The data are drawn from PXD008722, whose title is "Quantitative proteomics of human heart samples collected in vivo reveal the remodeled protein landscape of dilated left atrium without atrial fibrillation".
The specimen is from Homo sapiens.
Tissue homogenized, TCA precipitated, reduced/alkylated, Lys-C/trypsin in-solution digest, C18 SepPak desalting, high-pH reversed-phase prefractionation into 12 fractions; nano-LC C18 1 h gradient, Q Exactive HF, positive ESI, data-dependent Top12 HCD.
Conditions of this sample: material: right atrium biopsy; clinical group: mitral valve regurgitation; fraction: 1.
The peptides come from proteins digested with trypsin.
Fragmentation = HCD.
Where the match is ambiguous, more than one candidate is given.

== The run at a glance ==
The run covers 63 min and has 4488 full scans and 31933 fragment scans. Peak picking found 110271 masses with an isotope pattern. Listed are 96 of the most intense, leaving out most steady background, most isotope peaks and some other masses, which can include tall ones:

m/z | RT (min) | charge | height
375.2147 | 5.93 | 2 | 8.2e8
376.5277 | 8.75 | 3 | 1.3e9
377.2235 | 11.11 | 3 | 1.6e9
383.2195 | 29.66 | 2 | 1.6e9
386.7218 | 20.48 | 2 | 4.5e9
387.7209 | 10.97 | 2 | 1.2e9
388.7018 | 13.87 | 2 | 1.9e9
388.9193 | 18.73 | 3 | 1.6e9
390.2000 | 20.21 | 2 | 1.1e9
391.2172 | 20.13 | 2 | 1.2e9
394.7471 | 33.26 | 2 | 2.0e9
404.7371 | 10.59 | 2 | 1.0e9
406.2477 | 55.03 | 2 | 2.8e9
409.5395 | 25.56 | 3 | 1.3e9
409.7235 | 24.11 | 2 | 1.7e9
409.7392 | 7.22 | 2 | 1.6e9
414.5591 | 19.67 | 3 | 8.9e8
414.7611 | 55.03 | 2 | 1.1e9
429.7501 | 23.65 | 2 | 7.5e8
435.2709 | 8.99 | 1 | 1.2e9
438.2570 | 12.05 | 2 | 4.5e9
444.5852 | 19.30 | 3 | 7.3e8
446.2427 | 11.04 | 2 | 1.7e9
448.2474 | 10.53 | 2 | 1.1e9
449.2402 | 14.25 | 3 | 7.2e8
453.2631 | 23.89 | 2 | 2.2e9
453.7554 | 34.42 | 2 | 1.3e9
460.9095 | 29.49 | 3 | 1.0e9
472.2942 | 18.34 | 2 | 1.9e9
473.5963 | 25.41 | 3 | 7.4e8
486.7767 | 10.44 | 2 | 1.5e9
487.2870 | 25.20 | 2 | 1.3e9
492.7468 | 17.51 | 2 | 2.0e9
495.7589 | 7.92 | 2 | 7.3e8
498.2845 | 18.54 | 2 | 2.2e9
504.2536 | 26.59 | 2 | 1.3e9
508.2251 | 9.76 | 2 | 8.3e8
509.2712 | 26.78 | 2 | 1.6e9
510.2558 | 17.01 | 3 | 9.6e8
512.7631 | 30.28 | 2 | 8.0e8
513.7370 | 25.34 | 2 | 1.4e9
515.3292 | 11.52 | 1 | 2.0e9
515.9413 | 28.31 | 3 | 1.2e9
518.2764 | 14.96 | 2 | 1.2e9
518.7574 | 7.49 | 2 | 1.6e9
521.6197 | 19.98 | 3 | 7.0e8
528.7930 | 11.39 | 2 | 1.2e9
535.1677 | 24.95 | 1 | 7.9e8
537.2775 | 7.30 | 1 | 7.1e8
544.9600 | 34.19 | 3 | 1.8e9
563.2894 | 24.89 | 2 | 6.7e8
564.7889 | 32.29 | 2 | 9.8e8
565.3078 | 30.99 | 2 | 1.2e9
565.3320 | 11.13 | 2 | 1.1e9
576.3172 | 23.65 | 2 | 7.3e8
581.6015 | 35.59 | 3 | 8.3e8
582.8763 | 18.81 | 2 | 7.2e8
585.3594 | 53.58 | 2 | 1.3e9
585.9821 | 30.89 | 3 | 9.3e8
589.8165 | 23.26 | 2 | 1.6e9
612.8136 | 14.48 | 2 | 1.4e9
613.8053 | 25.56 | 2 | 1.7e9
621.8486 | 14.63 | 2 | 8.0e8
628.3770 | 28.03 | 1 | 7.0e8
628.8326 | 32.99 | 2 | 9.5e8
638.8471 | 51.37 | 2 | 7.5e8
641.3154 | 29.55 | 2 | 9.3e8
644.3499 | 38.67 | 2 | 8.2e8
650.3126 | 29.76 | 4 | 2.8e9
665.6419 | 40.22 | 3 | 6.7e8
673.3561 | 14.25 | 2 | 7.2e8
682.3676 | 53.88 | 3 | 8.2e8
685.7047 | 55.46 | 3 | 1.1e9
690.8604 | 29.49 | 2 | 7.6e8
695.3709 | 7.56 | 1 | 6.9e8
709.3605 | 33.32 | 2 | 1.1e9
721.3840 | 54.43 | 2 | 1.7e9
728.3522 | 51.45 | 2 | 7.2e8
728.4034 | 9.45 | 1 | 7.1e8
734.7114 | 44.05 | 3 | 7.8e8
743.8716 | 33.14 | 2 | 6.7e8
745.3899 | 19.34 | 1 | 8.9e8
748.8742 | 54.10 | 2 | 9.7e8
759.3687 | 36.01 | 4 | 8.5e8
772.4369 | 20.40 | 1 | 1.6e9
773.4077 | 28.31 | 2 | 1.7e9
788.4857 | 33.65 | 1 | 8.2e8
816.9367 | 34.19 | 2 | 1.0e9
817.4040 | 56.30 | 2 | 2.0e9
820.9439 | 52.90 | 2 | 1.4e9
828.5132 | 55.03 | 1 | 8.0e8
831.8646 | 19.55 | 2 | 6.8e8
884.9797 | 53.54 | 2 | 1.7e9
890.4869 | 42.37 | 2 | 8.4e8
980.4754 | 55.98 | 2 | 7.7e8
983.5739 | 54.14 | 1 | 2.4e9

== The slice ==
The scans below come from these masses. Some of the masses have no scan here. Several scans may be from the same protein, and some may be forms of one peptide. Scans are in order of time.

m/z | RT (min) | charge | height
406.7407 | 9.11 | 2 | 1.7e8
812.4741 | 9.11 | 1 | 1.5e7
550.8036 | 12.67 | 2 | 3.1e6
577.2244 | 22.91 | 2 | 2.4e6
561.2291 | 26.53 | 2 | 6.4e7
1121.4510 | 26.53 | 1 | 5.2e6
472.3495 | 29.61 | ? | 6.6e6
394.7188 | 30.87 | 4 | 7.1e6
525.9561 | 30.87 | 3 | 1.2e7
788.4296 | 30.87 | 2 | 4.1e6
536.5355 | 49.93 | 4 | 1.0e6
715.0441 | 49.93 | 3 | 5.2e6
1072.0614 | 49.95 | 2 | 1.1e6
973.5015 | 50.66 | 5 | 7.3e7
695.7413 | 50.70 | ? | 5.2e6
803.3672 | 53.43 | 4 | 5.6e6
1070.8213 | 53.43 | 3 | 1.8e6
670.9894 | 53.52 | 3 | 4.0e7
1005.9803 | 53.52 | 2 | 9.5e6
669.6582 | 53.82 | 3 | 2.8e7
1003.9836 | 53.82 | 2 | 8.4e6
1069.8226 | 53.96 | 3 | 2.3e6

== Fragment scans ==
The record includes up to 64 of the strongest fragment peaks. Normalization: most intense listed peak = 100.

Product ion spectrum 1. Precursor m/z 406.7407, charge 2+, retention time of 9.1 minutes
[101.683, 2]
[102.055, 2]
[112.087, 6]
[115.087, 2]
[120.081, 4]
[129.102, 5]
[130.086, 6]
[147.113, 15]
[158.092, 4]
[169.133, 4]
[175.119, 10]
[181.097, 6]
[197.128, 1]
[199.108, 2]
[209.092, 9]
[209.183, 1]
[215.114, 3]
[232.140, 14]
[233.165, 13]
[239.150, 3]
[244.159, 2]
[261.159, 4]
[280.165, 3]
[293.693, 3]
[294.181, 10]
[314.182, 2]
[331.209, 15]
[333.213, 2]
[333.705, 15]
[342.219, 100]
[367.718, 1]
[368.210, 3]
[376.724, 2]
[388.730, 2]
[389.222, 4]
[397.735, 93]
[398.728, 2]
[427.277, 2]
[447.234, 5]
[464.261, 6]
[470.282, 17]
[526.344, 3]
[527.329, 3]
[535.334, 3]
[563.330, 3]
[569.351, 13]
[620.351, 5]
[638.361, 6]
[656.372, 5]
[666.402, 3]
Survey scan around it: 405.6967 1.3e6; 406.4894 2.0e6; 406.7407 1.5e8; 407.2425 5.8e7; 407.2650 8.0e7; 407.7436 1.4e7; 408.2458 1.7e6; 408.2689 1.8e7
Interpretation: EPVRVGR (99%)
Peak identities: y6(2+) = 342.219, parent-H2O(2+) = 397.735, y4-NH3 = 470.282, y6-NH3(2+) = 333.705, y3 = 331.209, y2 = 232.140, y5-NH3 = 569.351, y1 = 175.119, b2-H2O = 209.092, b6 = 638.361, b4-H2O = 464.261, Imm-R-NH3 = 112.087, b6-H2O = 620.351, y1-NH3 = 158.092, internal-PV-CO = 169.133, b5-H2O = 563.330, y2-NH3 = 215.114, y5(2+) = 293.693, y6-NH3 = 666.402, y4(2+) = 244.159, a2 = 199.108, y3-NH3 = 314.182, a1 = 102.055, internal-PV = 197.128

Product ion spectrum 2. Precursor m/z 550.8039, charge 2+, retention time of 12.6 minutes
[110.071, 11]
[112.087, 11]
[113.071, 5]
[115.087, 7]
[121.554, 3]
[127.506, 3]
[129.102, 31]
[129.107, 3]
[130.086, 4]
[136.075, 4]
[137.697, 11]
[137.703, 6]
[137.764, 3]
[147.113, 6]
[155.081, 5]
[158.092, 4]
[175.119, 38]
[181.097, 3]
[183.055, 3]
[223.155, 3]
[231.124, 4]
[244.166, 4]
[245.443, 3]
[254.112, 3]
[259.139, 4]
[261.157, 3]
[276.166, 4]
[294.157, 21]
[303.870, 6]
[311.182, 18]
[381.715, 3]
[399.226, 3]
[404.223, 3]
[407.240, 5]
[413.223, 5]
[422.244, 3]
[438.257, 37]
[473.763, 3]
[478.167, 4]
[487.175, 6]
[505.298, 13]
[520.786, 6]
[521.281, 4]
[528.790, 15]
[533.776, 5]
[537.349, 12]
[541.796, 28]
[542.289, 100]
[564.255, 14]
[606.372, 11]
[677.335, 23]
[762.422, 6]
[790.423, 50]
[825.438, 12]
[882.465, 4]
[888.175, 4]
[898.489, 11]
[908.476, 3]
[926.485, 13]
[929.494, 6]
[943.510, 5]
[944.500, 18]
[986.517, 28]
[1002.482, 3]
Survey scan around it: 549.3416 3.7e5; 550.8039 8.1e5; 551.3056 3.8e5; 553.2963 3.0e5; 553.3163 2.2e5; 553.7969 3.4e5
Interpretation: PGRLLC[+57.0215]QTR (99%)
Peak identities: parent-NH3(2+) = 542.289, y6 = 790.423, y1 = 175.119, parent-H2O(2+) = 541.796, y8-NH3 = 986.517, y5 = 677.335, b3-NH3 = 294.157, b3 = 311.182, y4 = 564.255, b8 = 926.485, b5 = 537.349, b7 = 825.438, a8 = 898.489, Imm-R-NH3 = 112.087, y7-NH3 = 929.494, b4-NH3 = 407.240, b2 = 155.081, b7(2+) = 413.223, y2 = 276.166, y1-NH3 = 158.092, y2-NH3 = 259.139, y7(2+) = 473.763, b8-H2O = 908.476, y3 = 404.223

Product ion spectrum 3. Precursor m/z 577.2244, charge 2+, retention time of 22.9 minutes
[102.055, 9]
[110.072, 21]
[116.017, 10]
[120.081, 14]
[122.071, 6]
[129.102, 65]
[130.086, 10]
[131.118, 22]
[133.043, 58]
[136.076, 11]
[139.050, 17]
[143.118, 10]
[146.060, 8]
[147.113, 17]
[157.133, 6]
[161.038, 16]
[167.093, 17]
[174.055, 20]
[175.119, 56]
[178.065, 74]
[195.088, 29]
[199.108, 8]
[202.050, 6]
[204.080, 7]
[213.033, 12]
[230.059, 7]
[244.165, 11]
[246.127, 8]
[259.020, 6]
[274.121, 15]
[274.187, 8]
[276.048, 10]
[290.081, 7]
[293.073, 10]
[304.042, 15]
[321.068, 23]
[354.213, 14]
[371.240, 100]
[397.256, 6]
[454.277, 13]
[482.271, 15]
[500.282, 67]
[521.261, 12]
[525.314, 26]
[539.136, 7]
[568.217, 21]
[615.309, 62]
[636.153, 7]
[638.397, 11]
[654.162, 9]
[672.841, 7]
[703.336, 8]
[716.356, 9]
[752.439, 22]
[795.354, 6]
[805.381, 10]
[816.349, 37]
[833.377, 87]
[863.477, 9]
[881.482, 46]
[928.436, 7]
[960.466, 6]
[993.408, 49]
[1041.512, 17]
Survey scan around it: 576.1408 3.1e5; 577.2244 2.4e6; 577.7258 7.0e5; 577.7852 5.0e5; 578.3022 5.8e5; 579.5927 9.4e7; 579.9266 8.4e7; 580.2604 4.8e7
Interpretation: C[+57.0215]C[+57.0215]W[+31.9898]DEPVR (90%)
Peak identities: y3 = 371.240, y6 = 833.377, y4 = 500.282, y5 = 615.309, a1 = 133.043, y1 = 175.119, y7 = 993.408, y6-NH3 = 816.349, b2 = 321.068, parent-H2O(2+) = 568.217, y4-H2O = 482.271, y3-NH3 = 354.213, a2 = 293.073, b4 = 654.162, Imm-E = 102.055, y2 = 274.187, b3 = 539.136, b4-H2O = 636.153

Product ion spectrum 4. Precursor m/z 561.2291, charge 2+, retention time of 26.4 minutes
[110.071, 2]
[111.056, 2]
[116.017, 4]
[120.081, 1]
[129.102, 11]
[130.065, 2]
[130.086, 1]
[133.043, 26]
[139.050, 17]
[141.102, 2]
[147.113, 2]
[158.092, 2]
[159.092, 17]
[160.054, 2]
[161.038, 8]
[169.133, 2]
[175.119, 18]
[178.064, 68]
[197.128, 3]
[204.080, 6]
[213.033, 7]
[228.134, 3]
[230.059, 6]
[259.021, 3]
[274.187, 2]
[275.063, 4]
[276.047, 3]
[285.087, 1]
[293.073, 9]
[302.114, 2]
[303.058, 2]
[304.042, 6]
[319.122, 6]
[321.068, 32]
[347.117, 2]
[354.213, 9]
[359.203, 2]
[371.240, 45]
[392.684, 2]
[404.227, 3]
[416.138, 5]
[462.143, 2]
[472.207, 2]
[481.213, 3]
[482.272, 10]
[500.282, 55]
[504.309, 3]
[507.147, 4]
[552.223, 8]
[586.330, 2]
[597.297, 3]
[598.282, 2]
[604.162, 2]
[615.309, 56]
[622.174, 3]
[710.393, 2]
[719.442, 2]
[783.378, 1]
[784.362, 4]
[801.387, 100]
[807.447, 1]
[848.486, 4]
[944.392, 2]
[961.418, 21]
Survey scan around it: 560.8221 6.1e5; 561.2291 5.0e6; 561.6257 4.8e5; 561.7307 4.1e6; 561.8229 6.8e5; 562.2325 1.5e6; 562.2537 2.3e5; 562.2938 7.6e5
Against scan 3, the neutral mass is about 31.99 Da lighter. Shared peaks include that scan's b2, y1, y2, y3, y4 and y5. Shifted by that mass: scan 3's b3 to 507.147, b4 to 622.174, y6 to 801.387, y7 to 961.418.
Interpretation: C[+57.0215]C[+57.0215]WDEPVR (99%)
Peak identities: y6 = 801.387, y5 = 615.309, y4 = 500.282, y3 = 371.240, b2 = 321.068, a1 = 133.043, y7 = 961.418, y1 = 175.119, Imm-W = 159.092, y4-H2O = 482.272, a2 = 293.073, y3-NH3 = 354.213, parent-H2O(2+) = 552.223, internal-C[+57.0215]W-CO = 319.122, y6-NH3 = 784.362, b3 = 507.147, b4 = 622.174, internal-PV = 197.128, y5-H2O = 597.297, y7(2+) = 481.213, y7-NH3 = 944.392, y7-H2O(2+) = 472.207, y5-NH3 = 598.282, b4-H2O = 604.162, b2-H2O = 303.058, internal-C[+57.0215]WD = 462.143, internal-C[+57.0215]W = 347.117, y6-NH3(2+) = 392.684, y2 = 274.187, y1-NH3 = 158.092, internal-PV-CO = 169.133, internal-WD = 302.114, y6-H2O = 783.378

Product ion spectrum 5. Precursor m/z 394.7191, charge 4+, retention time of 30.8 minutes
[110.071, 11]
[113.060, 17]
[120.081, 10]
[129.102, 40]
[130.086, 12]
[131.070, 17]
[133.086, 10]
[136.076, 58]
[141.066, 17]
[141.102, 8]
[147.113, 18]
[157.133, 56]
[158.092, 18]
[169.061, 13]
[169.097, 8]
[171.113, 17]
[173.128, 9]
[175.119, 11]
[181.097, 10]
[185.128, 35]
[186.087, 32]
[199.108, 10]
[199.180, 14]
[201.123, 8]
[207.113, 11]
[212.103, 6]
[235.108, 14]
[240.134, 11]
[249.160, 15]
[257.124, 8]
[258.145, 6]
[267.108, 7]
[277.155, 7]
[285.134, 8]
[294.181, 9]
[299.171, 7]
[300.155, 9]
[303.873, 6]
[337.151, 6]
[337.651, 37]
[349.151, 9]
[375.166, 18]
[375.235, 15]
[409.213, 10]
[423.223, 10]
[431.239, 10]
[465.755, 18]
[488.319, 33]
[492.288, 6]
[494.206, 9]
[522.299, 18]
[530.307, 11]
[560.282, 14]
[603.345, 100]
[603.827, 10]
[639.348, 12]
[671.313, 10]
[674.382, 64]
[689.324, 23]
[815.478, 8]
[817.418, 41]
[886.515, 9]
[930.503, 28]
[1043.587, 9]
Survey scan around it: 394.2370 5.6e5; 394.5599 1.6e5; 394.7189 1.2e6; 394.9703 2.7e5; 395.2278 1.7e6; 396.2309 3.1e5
Interpretation: IANAYIIKEHFEK (99%)
Peak identities: Imm-Y = 136.076, a2 = 157.133, y6 = 817.418, y1-H2O = 129.102, b2 = 185.128, y7 = 930.503, y5 = 689.324, y1 = 147.113, y8(2+) = 522.299, y7(2+) = 465.755, y4 = 560.282, y1-NH3 = 130.086, y10(2+) = 639.348, Imm-H = 110.071, y3 = 423.223, Imm-F = 120.081, y9(2+) = 603.827, y6(2+) = 409.213, y5-H2O = 671.313, y8 = 1043.587, internal-NAY = 349.151, internal-ANA = 257.124, b3 = 299.171, y2-H2O = 258.145

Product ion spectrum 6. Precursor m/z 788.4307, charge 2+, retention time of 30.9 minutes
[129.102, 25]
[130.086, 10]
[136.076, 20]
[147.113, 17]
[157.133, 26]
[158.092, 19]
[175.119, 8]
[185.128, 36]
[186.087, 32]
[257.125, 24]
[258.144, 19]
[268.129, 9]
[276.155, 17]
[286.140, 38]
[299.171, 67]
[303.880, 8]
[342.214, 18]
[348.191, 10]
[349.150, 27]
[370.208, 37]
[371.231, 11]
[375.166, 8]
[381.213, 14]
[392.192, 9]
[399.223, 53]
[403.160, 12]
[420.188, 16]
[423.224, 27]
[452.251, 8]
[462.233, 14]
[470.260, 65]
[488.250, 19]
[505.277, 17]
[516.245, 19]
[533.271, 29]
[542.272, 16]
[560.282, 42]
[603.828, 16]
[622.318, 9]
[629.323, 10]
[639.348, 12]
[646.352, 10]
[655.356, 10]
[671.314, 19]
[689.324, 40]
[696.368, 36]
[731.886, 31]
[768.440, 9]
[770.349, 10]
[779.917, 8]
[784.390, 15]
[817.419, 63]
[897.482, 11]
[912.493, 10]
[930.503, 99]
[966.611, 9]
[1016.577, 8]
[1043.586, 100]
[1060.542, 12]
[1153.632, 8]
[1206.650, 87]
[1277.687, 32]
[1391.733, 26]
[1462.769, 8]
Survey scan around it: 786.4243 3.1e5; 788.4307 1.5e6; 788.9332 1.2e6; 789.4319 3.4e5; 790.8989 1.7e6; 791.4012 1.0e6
Same neutral mass as scan 5, in a different charge state and at about the same time. The peaks in common include scan 5's y3, y4, y5, y6, y7, y8, y9(2+) and y10(2+).
Interpretation: IANAYIIKEHFEK (99%)
Peak identities: y8 = 1043.586, y7 = 930.503, y9 = 1206.650, b3 = 299.171, y6 = 817.419, y4 = 560.282, y5 = 689.324, b4 = 370.208, b2 = 185.128, y11(2+) = 696.368, internal-AN = 186.087, y10 = 1277.687, y12(2+) = 731.886, b5 = 533.271, internal-NAY = 349.150, y3 = 423.224, y11 = 1391.733, a2 = 157.133, y1-H2O = 129.102, internal-ANA = 257.125, Imm-Y = 136.076, internal-AN-CO = 158.092, y2-H2O = 258.144, b5-NH3 = 516.245, y5-H2O = 671.314, a4 = 342.214, a5 = 505.277, y1 = 147.113, y2 = 276.155, internal-ANAY = 420.188, y9(2+) = 603.828, y4-H2O = 542.272, internal-NAYI = 462.233, y10(2+) = 639.348, internal-IKE = 371.231, b6 = 646.352, y1-NH3 = 130.086, y7-H2O = 912.493, b6-NH3 = 629.323, internal-AYI = 348.191, y12 = 1462.769, b10 = 1153.632, b9 = 1016.577, parent-NH3(2+) = 779.917

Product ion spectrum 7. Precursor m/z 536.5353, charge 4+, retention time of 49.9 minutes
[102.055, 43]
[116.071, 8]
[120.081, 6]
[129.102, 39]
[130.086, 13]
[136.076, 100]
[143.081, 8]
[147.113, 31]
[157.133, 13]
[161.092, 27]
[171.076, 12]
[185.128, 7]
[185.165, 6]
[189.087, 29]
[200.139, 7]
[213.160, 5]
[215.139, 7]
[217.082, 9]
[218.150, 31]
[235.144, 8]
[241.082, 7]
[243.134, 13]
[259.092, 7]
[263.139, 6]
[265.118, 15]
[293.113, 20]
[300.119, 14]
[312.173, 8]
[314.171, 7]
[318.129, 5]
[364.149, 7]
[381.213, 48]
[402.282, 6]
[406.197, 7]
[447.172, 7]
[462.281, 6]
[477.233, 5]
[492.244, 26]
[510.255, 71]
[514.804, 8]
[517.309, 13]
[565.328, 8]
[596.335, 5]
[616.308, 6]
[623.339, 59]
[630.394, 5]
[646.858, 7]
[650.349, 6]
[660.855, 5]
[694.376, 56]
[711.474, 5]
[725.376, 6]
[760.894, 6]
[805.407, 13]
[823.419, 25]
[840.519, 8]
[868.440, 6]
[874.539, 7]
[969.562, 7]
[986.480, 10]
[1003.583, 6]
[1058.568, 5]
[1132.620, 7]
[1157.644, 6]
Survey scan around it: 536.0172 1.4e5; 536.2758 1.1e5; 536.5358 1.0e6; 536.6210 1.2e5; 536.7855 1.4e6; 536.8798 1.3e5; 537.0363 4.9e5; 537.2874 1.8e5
Interpretation: TSEEEKKLLVYEALEYAK (99%)
Peak identities: Imm-Y = 136.076, y4 = 510.255, y5 = 623.339, y6 = 694.376, y3 = 381.213, Imm-E = 102.055, y1-H2O = 129.102, y2 = 218.150, y1 = 147.113, b2 = 189.087, a2 = 161.092, y4-H2O = 492.244, y7 = 823.419, internal-YE = 293.113, internal-YE-CO = 265.118, b3-H2O = 300.119, y1-NH3 = 130.086, internal-AL-CO = 157.133, y7-H2O = 805.407, internal-LE = 243.134, b2-H2O = 171.076, y8 = 986.480, internal-SE = 217.082, y5(2+) = 312.173, internal-VY-CO = 235.144, internal-AL = 185.128, internal-EE-H2O = 241.082, internal-LE-CO = 215.139, internal-LEY = 406.197, internal-EAL = 314.171, internal-EE = 259.092, internal-YEA = 364.149, b4 = 447.172, y2-H2O = 200.139, b13(2+) = 760.894, b12(2+) = 725.376, b10 = 1157.644, internal-LV-CO = 185.165, internal-VY = 263.139, b3 = 318.129, b11(2+) = 660.855, internal-LV = 213.160, internal-YEAL = 477.233, b9 = 1058.568

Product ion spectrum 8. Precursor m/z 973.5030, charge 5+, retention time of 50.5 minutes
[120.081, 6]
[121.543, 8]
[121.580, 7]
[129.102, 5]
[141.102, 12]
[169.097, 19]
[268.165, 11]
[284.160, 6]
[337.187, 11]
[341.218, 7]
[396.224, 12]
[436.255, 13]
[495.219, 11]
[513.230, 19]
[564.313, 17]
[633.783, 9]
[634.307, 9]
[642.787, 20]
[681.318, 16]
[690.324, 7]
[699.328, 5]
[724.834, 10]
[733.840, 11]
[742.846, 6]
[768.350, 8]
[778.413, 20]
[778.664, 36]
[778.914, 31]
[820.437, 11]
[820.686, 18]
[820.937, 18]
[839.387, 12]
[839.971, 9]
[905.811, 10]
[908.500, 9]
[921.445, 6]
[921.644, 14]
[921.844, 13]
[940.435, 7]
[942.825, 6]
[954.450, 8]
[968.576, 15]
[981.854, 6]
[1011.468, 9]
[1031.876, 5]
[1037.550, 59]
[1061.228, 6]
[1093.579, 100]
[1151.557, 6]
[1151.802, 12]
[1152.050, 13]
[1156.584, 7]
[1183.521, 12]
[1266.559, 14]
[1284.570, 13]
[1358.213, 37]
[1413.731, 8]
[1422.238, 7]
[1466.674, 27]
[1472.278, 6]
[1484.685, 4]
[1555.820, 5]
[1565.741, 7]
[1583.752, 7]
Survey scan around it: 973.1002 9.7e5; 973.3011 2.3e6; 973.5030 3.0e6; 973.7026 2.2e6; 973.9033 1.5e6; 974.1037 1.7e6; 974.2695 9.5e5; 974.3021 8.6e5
Interpretation: unknown

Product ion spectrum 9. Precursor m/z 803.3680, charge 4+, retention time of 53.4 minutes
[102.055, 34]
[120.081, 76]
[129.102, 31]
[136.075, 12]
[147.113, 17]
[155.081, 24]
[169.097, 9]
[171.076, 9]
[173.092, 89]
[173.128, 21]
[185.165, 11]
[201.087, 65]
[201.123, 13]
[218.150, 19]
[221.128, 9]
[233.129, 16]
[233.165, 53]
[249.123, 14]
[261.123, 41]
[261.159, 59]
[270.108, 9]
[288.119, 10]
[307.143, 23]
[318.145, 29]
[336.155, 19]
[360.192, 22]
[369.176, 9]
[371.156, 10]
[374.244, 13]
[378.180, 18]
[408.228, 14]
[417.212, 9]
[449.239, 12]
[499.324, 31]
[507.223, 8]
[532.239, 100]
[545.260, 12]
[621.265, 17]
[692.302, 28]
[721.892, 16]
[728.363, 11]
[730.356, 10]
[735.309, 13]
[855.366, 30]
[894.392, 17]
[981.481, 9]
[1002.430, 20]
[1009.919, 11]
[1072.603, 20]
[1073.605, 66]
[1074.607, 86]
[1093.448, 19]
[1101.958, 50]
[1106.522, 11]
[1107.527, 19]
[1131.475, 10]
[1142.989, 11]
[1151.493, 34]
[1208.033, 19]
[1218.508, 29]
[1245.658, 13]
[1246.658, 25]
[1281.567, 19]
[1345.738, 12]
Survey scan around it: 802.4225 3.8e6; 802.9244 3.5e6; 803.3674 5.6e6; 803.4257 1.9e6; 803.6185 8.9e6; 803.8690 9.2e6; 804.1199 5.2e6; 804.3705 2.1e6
Interpretation: AESTFLFLVGQDDHNW[+3.9949]KSEFYANEAC[+57.0215]K (85%)
Peak identities: a2 = 173.092, Imm-F = 120.081, b2 = 201.087, internal-FL = 261.159, internal-FL-CO = 233.165, y18(2+) = 1101.958, y19(2+) = 1151.493, Imm-E = 102.055, y1-H2O = 129.102, y7 = 855.366, y10 = 1218.508, internal-STF-H2O = 318.145, y6 = 692.302, y2 = 307.143, y8 = 1002.430, y20(2+) = 1208.033, internal-STF = 336.155, y18-NH3(2+) = 1093.448, y21(2+) = 1281.567, y3 = 378.180, y1 = 147.113, y14(2+) = 894.392, y5 = 621.265, internal-FLF = 408.228, internal-TF = 249.123, internal-LFL = 374.244, internal-STFL = 449.239, Imm-Y = 136.075, y19-NH3(2+) = 1142.989, b4-H2O = 371.156, y9 = 1131.475, b3 = 288.119, b3-H2O = 270.108, internal-TF-CO = 221.128, y4 = 507.223

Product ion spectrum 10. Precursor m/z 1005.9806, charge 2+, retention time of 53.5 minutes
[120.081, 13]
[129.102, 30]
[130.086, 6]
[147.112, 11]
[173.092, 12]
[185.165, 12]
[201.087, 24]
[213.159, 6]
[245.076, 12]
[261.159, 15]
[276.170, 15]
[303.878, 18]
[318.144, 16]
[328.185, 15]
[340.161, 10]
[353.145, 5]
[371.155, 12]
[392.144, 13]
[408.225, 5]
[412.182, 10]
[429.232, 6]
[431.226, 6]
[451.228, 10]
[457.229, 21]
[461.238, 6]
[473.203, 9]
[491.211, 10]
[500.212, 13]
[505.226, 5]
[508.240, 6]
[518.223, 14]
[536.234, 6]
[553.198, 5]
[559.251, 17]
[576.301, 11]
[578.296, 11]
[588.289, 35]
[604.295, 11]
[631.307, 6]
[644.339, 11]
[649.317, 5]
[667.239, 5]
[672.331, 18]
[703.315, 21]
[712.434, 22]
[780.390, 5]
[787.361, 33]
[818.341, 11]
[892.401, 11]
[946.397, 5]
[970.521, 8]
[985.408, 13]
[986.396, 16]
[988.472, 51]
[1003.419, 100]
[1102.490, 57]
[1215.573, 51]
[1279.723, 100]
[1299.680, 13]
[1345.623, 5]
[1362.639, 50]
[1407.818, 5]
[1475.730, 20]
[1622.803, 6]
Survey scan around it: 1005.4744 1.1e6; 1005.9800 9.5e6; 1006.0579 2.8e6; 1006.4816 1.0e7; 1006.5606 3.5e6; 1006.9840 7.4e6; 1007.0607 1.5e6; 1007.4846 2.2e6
Interpretation: AESTFLFLVGQDDHNW[+3.9949]K (85%)
Peak identities: y8 = 1003.419, y9 = 1102.490, y10 = 1215.573, y11 = 1362.639, y4 = 588.289, y1-H2O = 129.102, b2 = 201.087, y5 = 703.315, y12 = 1475.730, y8-NH3 = 986.396, internal-FL = 261.159, b5-H2O = 518.223, Imm-F = 120.081, y8-H2O = 985.408, b4-H2O = 371.155, internal-LV-CO = 185.165, a2 = 173.092, y1 = 147.112, y6 = 818.341, y3 = 451.228, a5 = 508.240, y13 = 1622.803, internal-LV = 213.159, b6-H2O = 631.307, b5 = 536.234, y1-NH3 = 130.086, y7 = 946.397, b6 = 649.317, y11-NH3 = 1345.623, internal-FLF = 408.225

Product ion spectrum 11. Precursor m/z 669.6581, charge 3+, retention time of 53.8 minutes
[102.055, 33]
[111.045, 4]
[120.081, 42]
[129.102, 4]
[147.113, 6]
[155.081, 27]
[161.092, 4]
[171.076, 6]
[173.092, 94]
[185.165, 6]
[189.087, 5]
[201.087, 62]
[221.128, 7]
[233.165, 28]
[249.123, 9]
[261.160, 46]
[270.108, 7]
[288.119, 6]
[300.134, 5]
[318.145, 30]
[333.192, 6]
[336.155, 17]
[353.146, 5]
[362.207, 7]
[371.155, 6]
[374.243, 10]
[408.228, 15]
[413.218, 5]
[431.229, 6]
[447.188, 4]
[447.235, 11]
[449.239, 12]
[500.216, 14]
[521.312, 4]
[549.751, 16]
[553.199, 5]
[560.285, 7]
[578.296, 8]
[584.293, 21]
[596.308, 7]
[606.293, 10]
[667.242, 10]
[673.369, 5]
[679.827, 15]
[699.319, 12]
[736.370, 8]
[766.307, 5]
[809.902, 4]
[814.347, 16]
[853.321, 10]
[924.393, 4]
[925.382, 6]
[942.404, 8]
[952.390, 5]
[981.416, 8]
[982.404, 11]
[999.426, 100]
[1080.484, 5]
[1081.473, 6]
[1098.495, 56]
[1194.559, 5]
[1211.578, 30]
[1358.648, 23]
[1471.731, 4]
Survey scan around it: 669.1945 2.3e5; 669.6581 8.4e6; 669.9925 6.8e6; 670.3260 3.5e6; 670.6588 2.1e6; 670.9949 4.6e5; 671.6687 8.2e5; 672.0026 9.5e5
Compared with scan 10, the neutral mass is about 3.99 Da lighter. Recurring here: that scan's b2 and y1. Moved by the same mass: scan 10's y3 to 447.235, y4 to 584.293, y5 to 699.319, y6 to 814.347, y7 to 942.404.
Interpretation: AESTFLFLVGQDDHNWK (99%)
Peak identities: y8 = 999.426, a2 = 173.092, b2 = 201.087, y9 = 1098.495, internal-FL = 261.160, Imm-F = 120.081, Imm-E = 102.055, y10 = 1211.578, internal-STF-H2O = 318.145, internal-FL-CO = 233.165, y11 = 1358.648, y4 = 584.293, internal-STF = 336.155, y9(2+) = 549.751, y6 = 814.347, y11(2+) = 679.827, internal-FLF = 408.228, y8(2+) = 500.216, internal-STFL = 449.239, y5 = 699.319, y8-NH3 = 982.404, y3 = 447.235, y10(2+) = 606.293, internal-LFL = 374.243, internal-TF = 249.123, y7 = 942.404, y8-H2O = 981.416, y12(2+) = 736.370, internal-TFL = 362.207, b3-H2O = 270.108, internal-TF-CO = 221.128, y2 = 333.192, b4-H2O = 371.155, y9-NH3 = 1081.473, y7-NH3 = 925.382, internal-ST-H2O = 171.076, y1 = 147.113, b3 = 288.119, internal-ST = 189.087, y9-H2O = 1080.484, y10-NH3 = 1194.559, internal-FLFL = 521.312, y12 = 1471.731, internal-ST-CO = 161.092, y13(2+) = 809.902, y7-H2O = 924.393, y1-H2O = 129.102

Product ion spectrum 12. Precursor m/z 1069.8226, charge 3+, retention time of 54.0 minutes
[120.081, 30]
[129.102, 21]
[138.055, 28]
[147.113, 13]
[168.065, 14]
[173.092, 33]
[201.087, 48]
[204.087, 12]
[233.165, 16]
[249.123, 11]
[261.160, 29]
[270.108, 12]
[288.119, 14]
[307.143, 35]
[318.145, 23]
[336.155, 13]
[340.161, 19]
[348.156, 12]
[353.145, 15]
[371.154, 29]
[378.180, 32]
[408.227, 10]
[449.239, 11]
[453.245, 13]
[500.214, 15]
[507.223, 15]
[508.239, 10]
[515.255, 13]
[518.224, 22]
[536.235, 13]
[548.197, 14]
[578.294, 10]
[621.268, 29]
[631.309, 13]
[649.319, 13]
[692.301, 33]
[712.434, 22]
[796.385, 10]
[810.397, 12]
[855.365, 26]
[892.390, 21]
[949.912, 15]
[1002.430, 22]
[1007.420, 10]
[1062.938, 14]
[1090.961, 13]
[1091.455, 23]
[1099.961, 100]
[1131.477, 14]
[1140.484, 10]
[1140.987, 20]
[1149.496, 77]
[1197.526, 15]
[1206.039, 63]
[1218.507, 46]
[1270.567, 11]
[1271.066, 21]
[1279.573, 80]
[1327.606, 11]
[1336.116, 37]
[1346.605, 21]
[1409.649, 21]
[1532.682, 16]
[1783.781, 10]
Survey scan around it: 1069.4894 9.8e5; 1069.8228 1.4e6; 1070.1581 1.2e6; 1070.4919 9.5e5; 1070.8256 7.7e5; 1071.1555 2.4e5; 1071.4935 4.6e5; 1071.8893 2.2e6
Interpretation: AESTFLFLVGQDDHNWKSEFYANEAC[+57.0215]K as its M+1 isotope (99%)
Peak identities: y18(2+) = 1099.961, y21(2+) = 1279.573, y19(2+) = 1149.496, y20(2+) = 1206.039, b2 = 201.087, y10 = 1218.507, y22(2+) = 1336.116, y2 = 307.143, y6 = 692.301, a2 = 173.092, y3 = 378.180, Imm-F = 120.081, internal-FL = 261.160, b4-H2O = 371.154, y5 = 621.268, y7 = 855.365, y18-NH3(2+) = 1091.455, internal-STF-H2O = 318.145, b5-H2O = 518.224, y8 = 1002.430, y11 = 1346.605, y14(2+) = 892.390, y1-H2O = 129.102, y23(2+) = 1409.649, y21-NH3(2+) = 1271.066, y19-NH3(2+) = 1140.987, internal-FL-CO = 233.165, y12 = 1532.682, y20-NH3(2+) = 1197.526, y4 = 507.223, y15(2+) = 949.912, b3 = 288.119, y9 = 1131.477, y17-NH3(2+) = 1062.938, internal-STF = 336.155, b6-H2O = 631.309, y18-H2O(2+) = 1090.961, y1 = 147.113, b5 = 536.235, b6 = 649.319, b3-H2O = 270.108, y21-H2O(2+) = 1270.567, internal-STFL = 449.239, internal-TF = 249.123, y22-NH3(2+) = 1327.606, y16(2+) = 1007.420, y19-H2O(2+) = 1140.484, a5 = 508.239, b7 = 796.385, internal-FLF = 408.227, y14 = 1783.781

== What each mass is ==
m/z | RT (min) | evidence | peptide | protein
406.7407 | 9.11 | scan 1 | EPVRVGR | ACOT2
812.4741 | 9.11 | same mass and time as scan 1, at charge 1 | EPVRVGR | ACOT2
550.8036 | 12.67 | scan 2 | PGRLLC[+57.0215]QTR | ACOT2
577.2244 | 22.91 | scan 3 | C[+57.0215]C[+57.0215]W[+31.9898]DEPVR | ACOT2 (or a close relative)
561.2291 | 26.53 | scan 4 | C[+57.0215]C[+57.0215]WDEPVR | ACOT2 (or a close relative)
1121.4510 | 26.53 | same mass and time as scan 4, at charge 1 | C[+57.0215]C[+57.0215]WDEPVR | ACOT2 (or a close relative)
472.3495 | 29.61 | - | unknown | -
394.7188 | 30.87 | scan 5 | IANAYIIKEHFEK | RMDN1
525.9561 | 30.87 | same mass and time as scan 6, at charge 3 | IANAYIIKEHFEK | RMDN1
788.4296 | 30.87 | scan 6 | IANAYIIKEHFEK | RMDN1
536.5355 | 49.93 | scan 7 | TSEEEKKLLVYEALEYAK | RMDN1
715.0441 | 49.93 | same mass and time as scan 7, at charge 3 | TSEEEKKLLVYEALEYAK | RMDN1
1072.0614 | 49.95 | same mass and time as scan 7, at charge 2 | TSEEEKKLLVYEALEYAK | RMDN1
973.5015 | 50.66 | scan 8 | unknown | -
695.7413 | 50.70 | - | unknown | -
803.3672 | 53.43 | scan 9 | AESTFLFLVGQDDHNW[+3.9949]KSEFYANEAC[+57.0215]K | ACOT2 (or a close relative)
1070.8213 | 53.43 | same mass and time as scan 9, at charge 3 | AESTFLFLVGQDDHNW[+3.9949]KSEFYANEAC[+57.0215]K | ACOT2 (or a close relative)
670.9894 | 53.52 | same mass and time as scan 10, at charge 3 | AESTFLFLVGQDDHNW[+3.9949]K | ACOT2 (or a close relative)
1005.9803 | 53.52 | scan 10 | AESTFLFLVGQDDHNW[+3.9949]K | ACOT2 (or a close relative)
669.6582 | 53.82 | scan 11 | AESTFLFLVGQDDHNWK | ACOT2 (or a close relative)
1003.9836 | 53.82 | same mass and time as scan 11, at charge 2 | AESTFLFLVGQDDHNWK | ACOT2 (or a close relative)
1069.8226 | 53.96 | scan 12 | AESTFLFLVGQDDHNWKSEFYANEAC[+57.0215]K as its M+1 isotope | ACOT2 (or a close relative)

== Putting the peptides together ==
- Scans 1, 2, 3, 4, 9, 10, 11 and 12: 5 peptides of Acyl-coenzyme A thioesterase 2, mitochondrial (ACOT2, P49753). These scans cover residues 75-82, 178-186, 199-205 and 376-402 of its 483 residues. 3 of the peptides could also come from a close relative.
- Scans 5, 6 and 7: 2 peptides of Regulator of microtubule dynamics protein 1 (RMDN1, Q96DB5). These scans cover residues 134-151 and 184-196 of its 314 residues.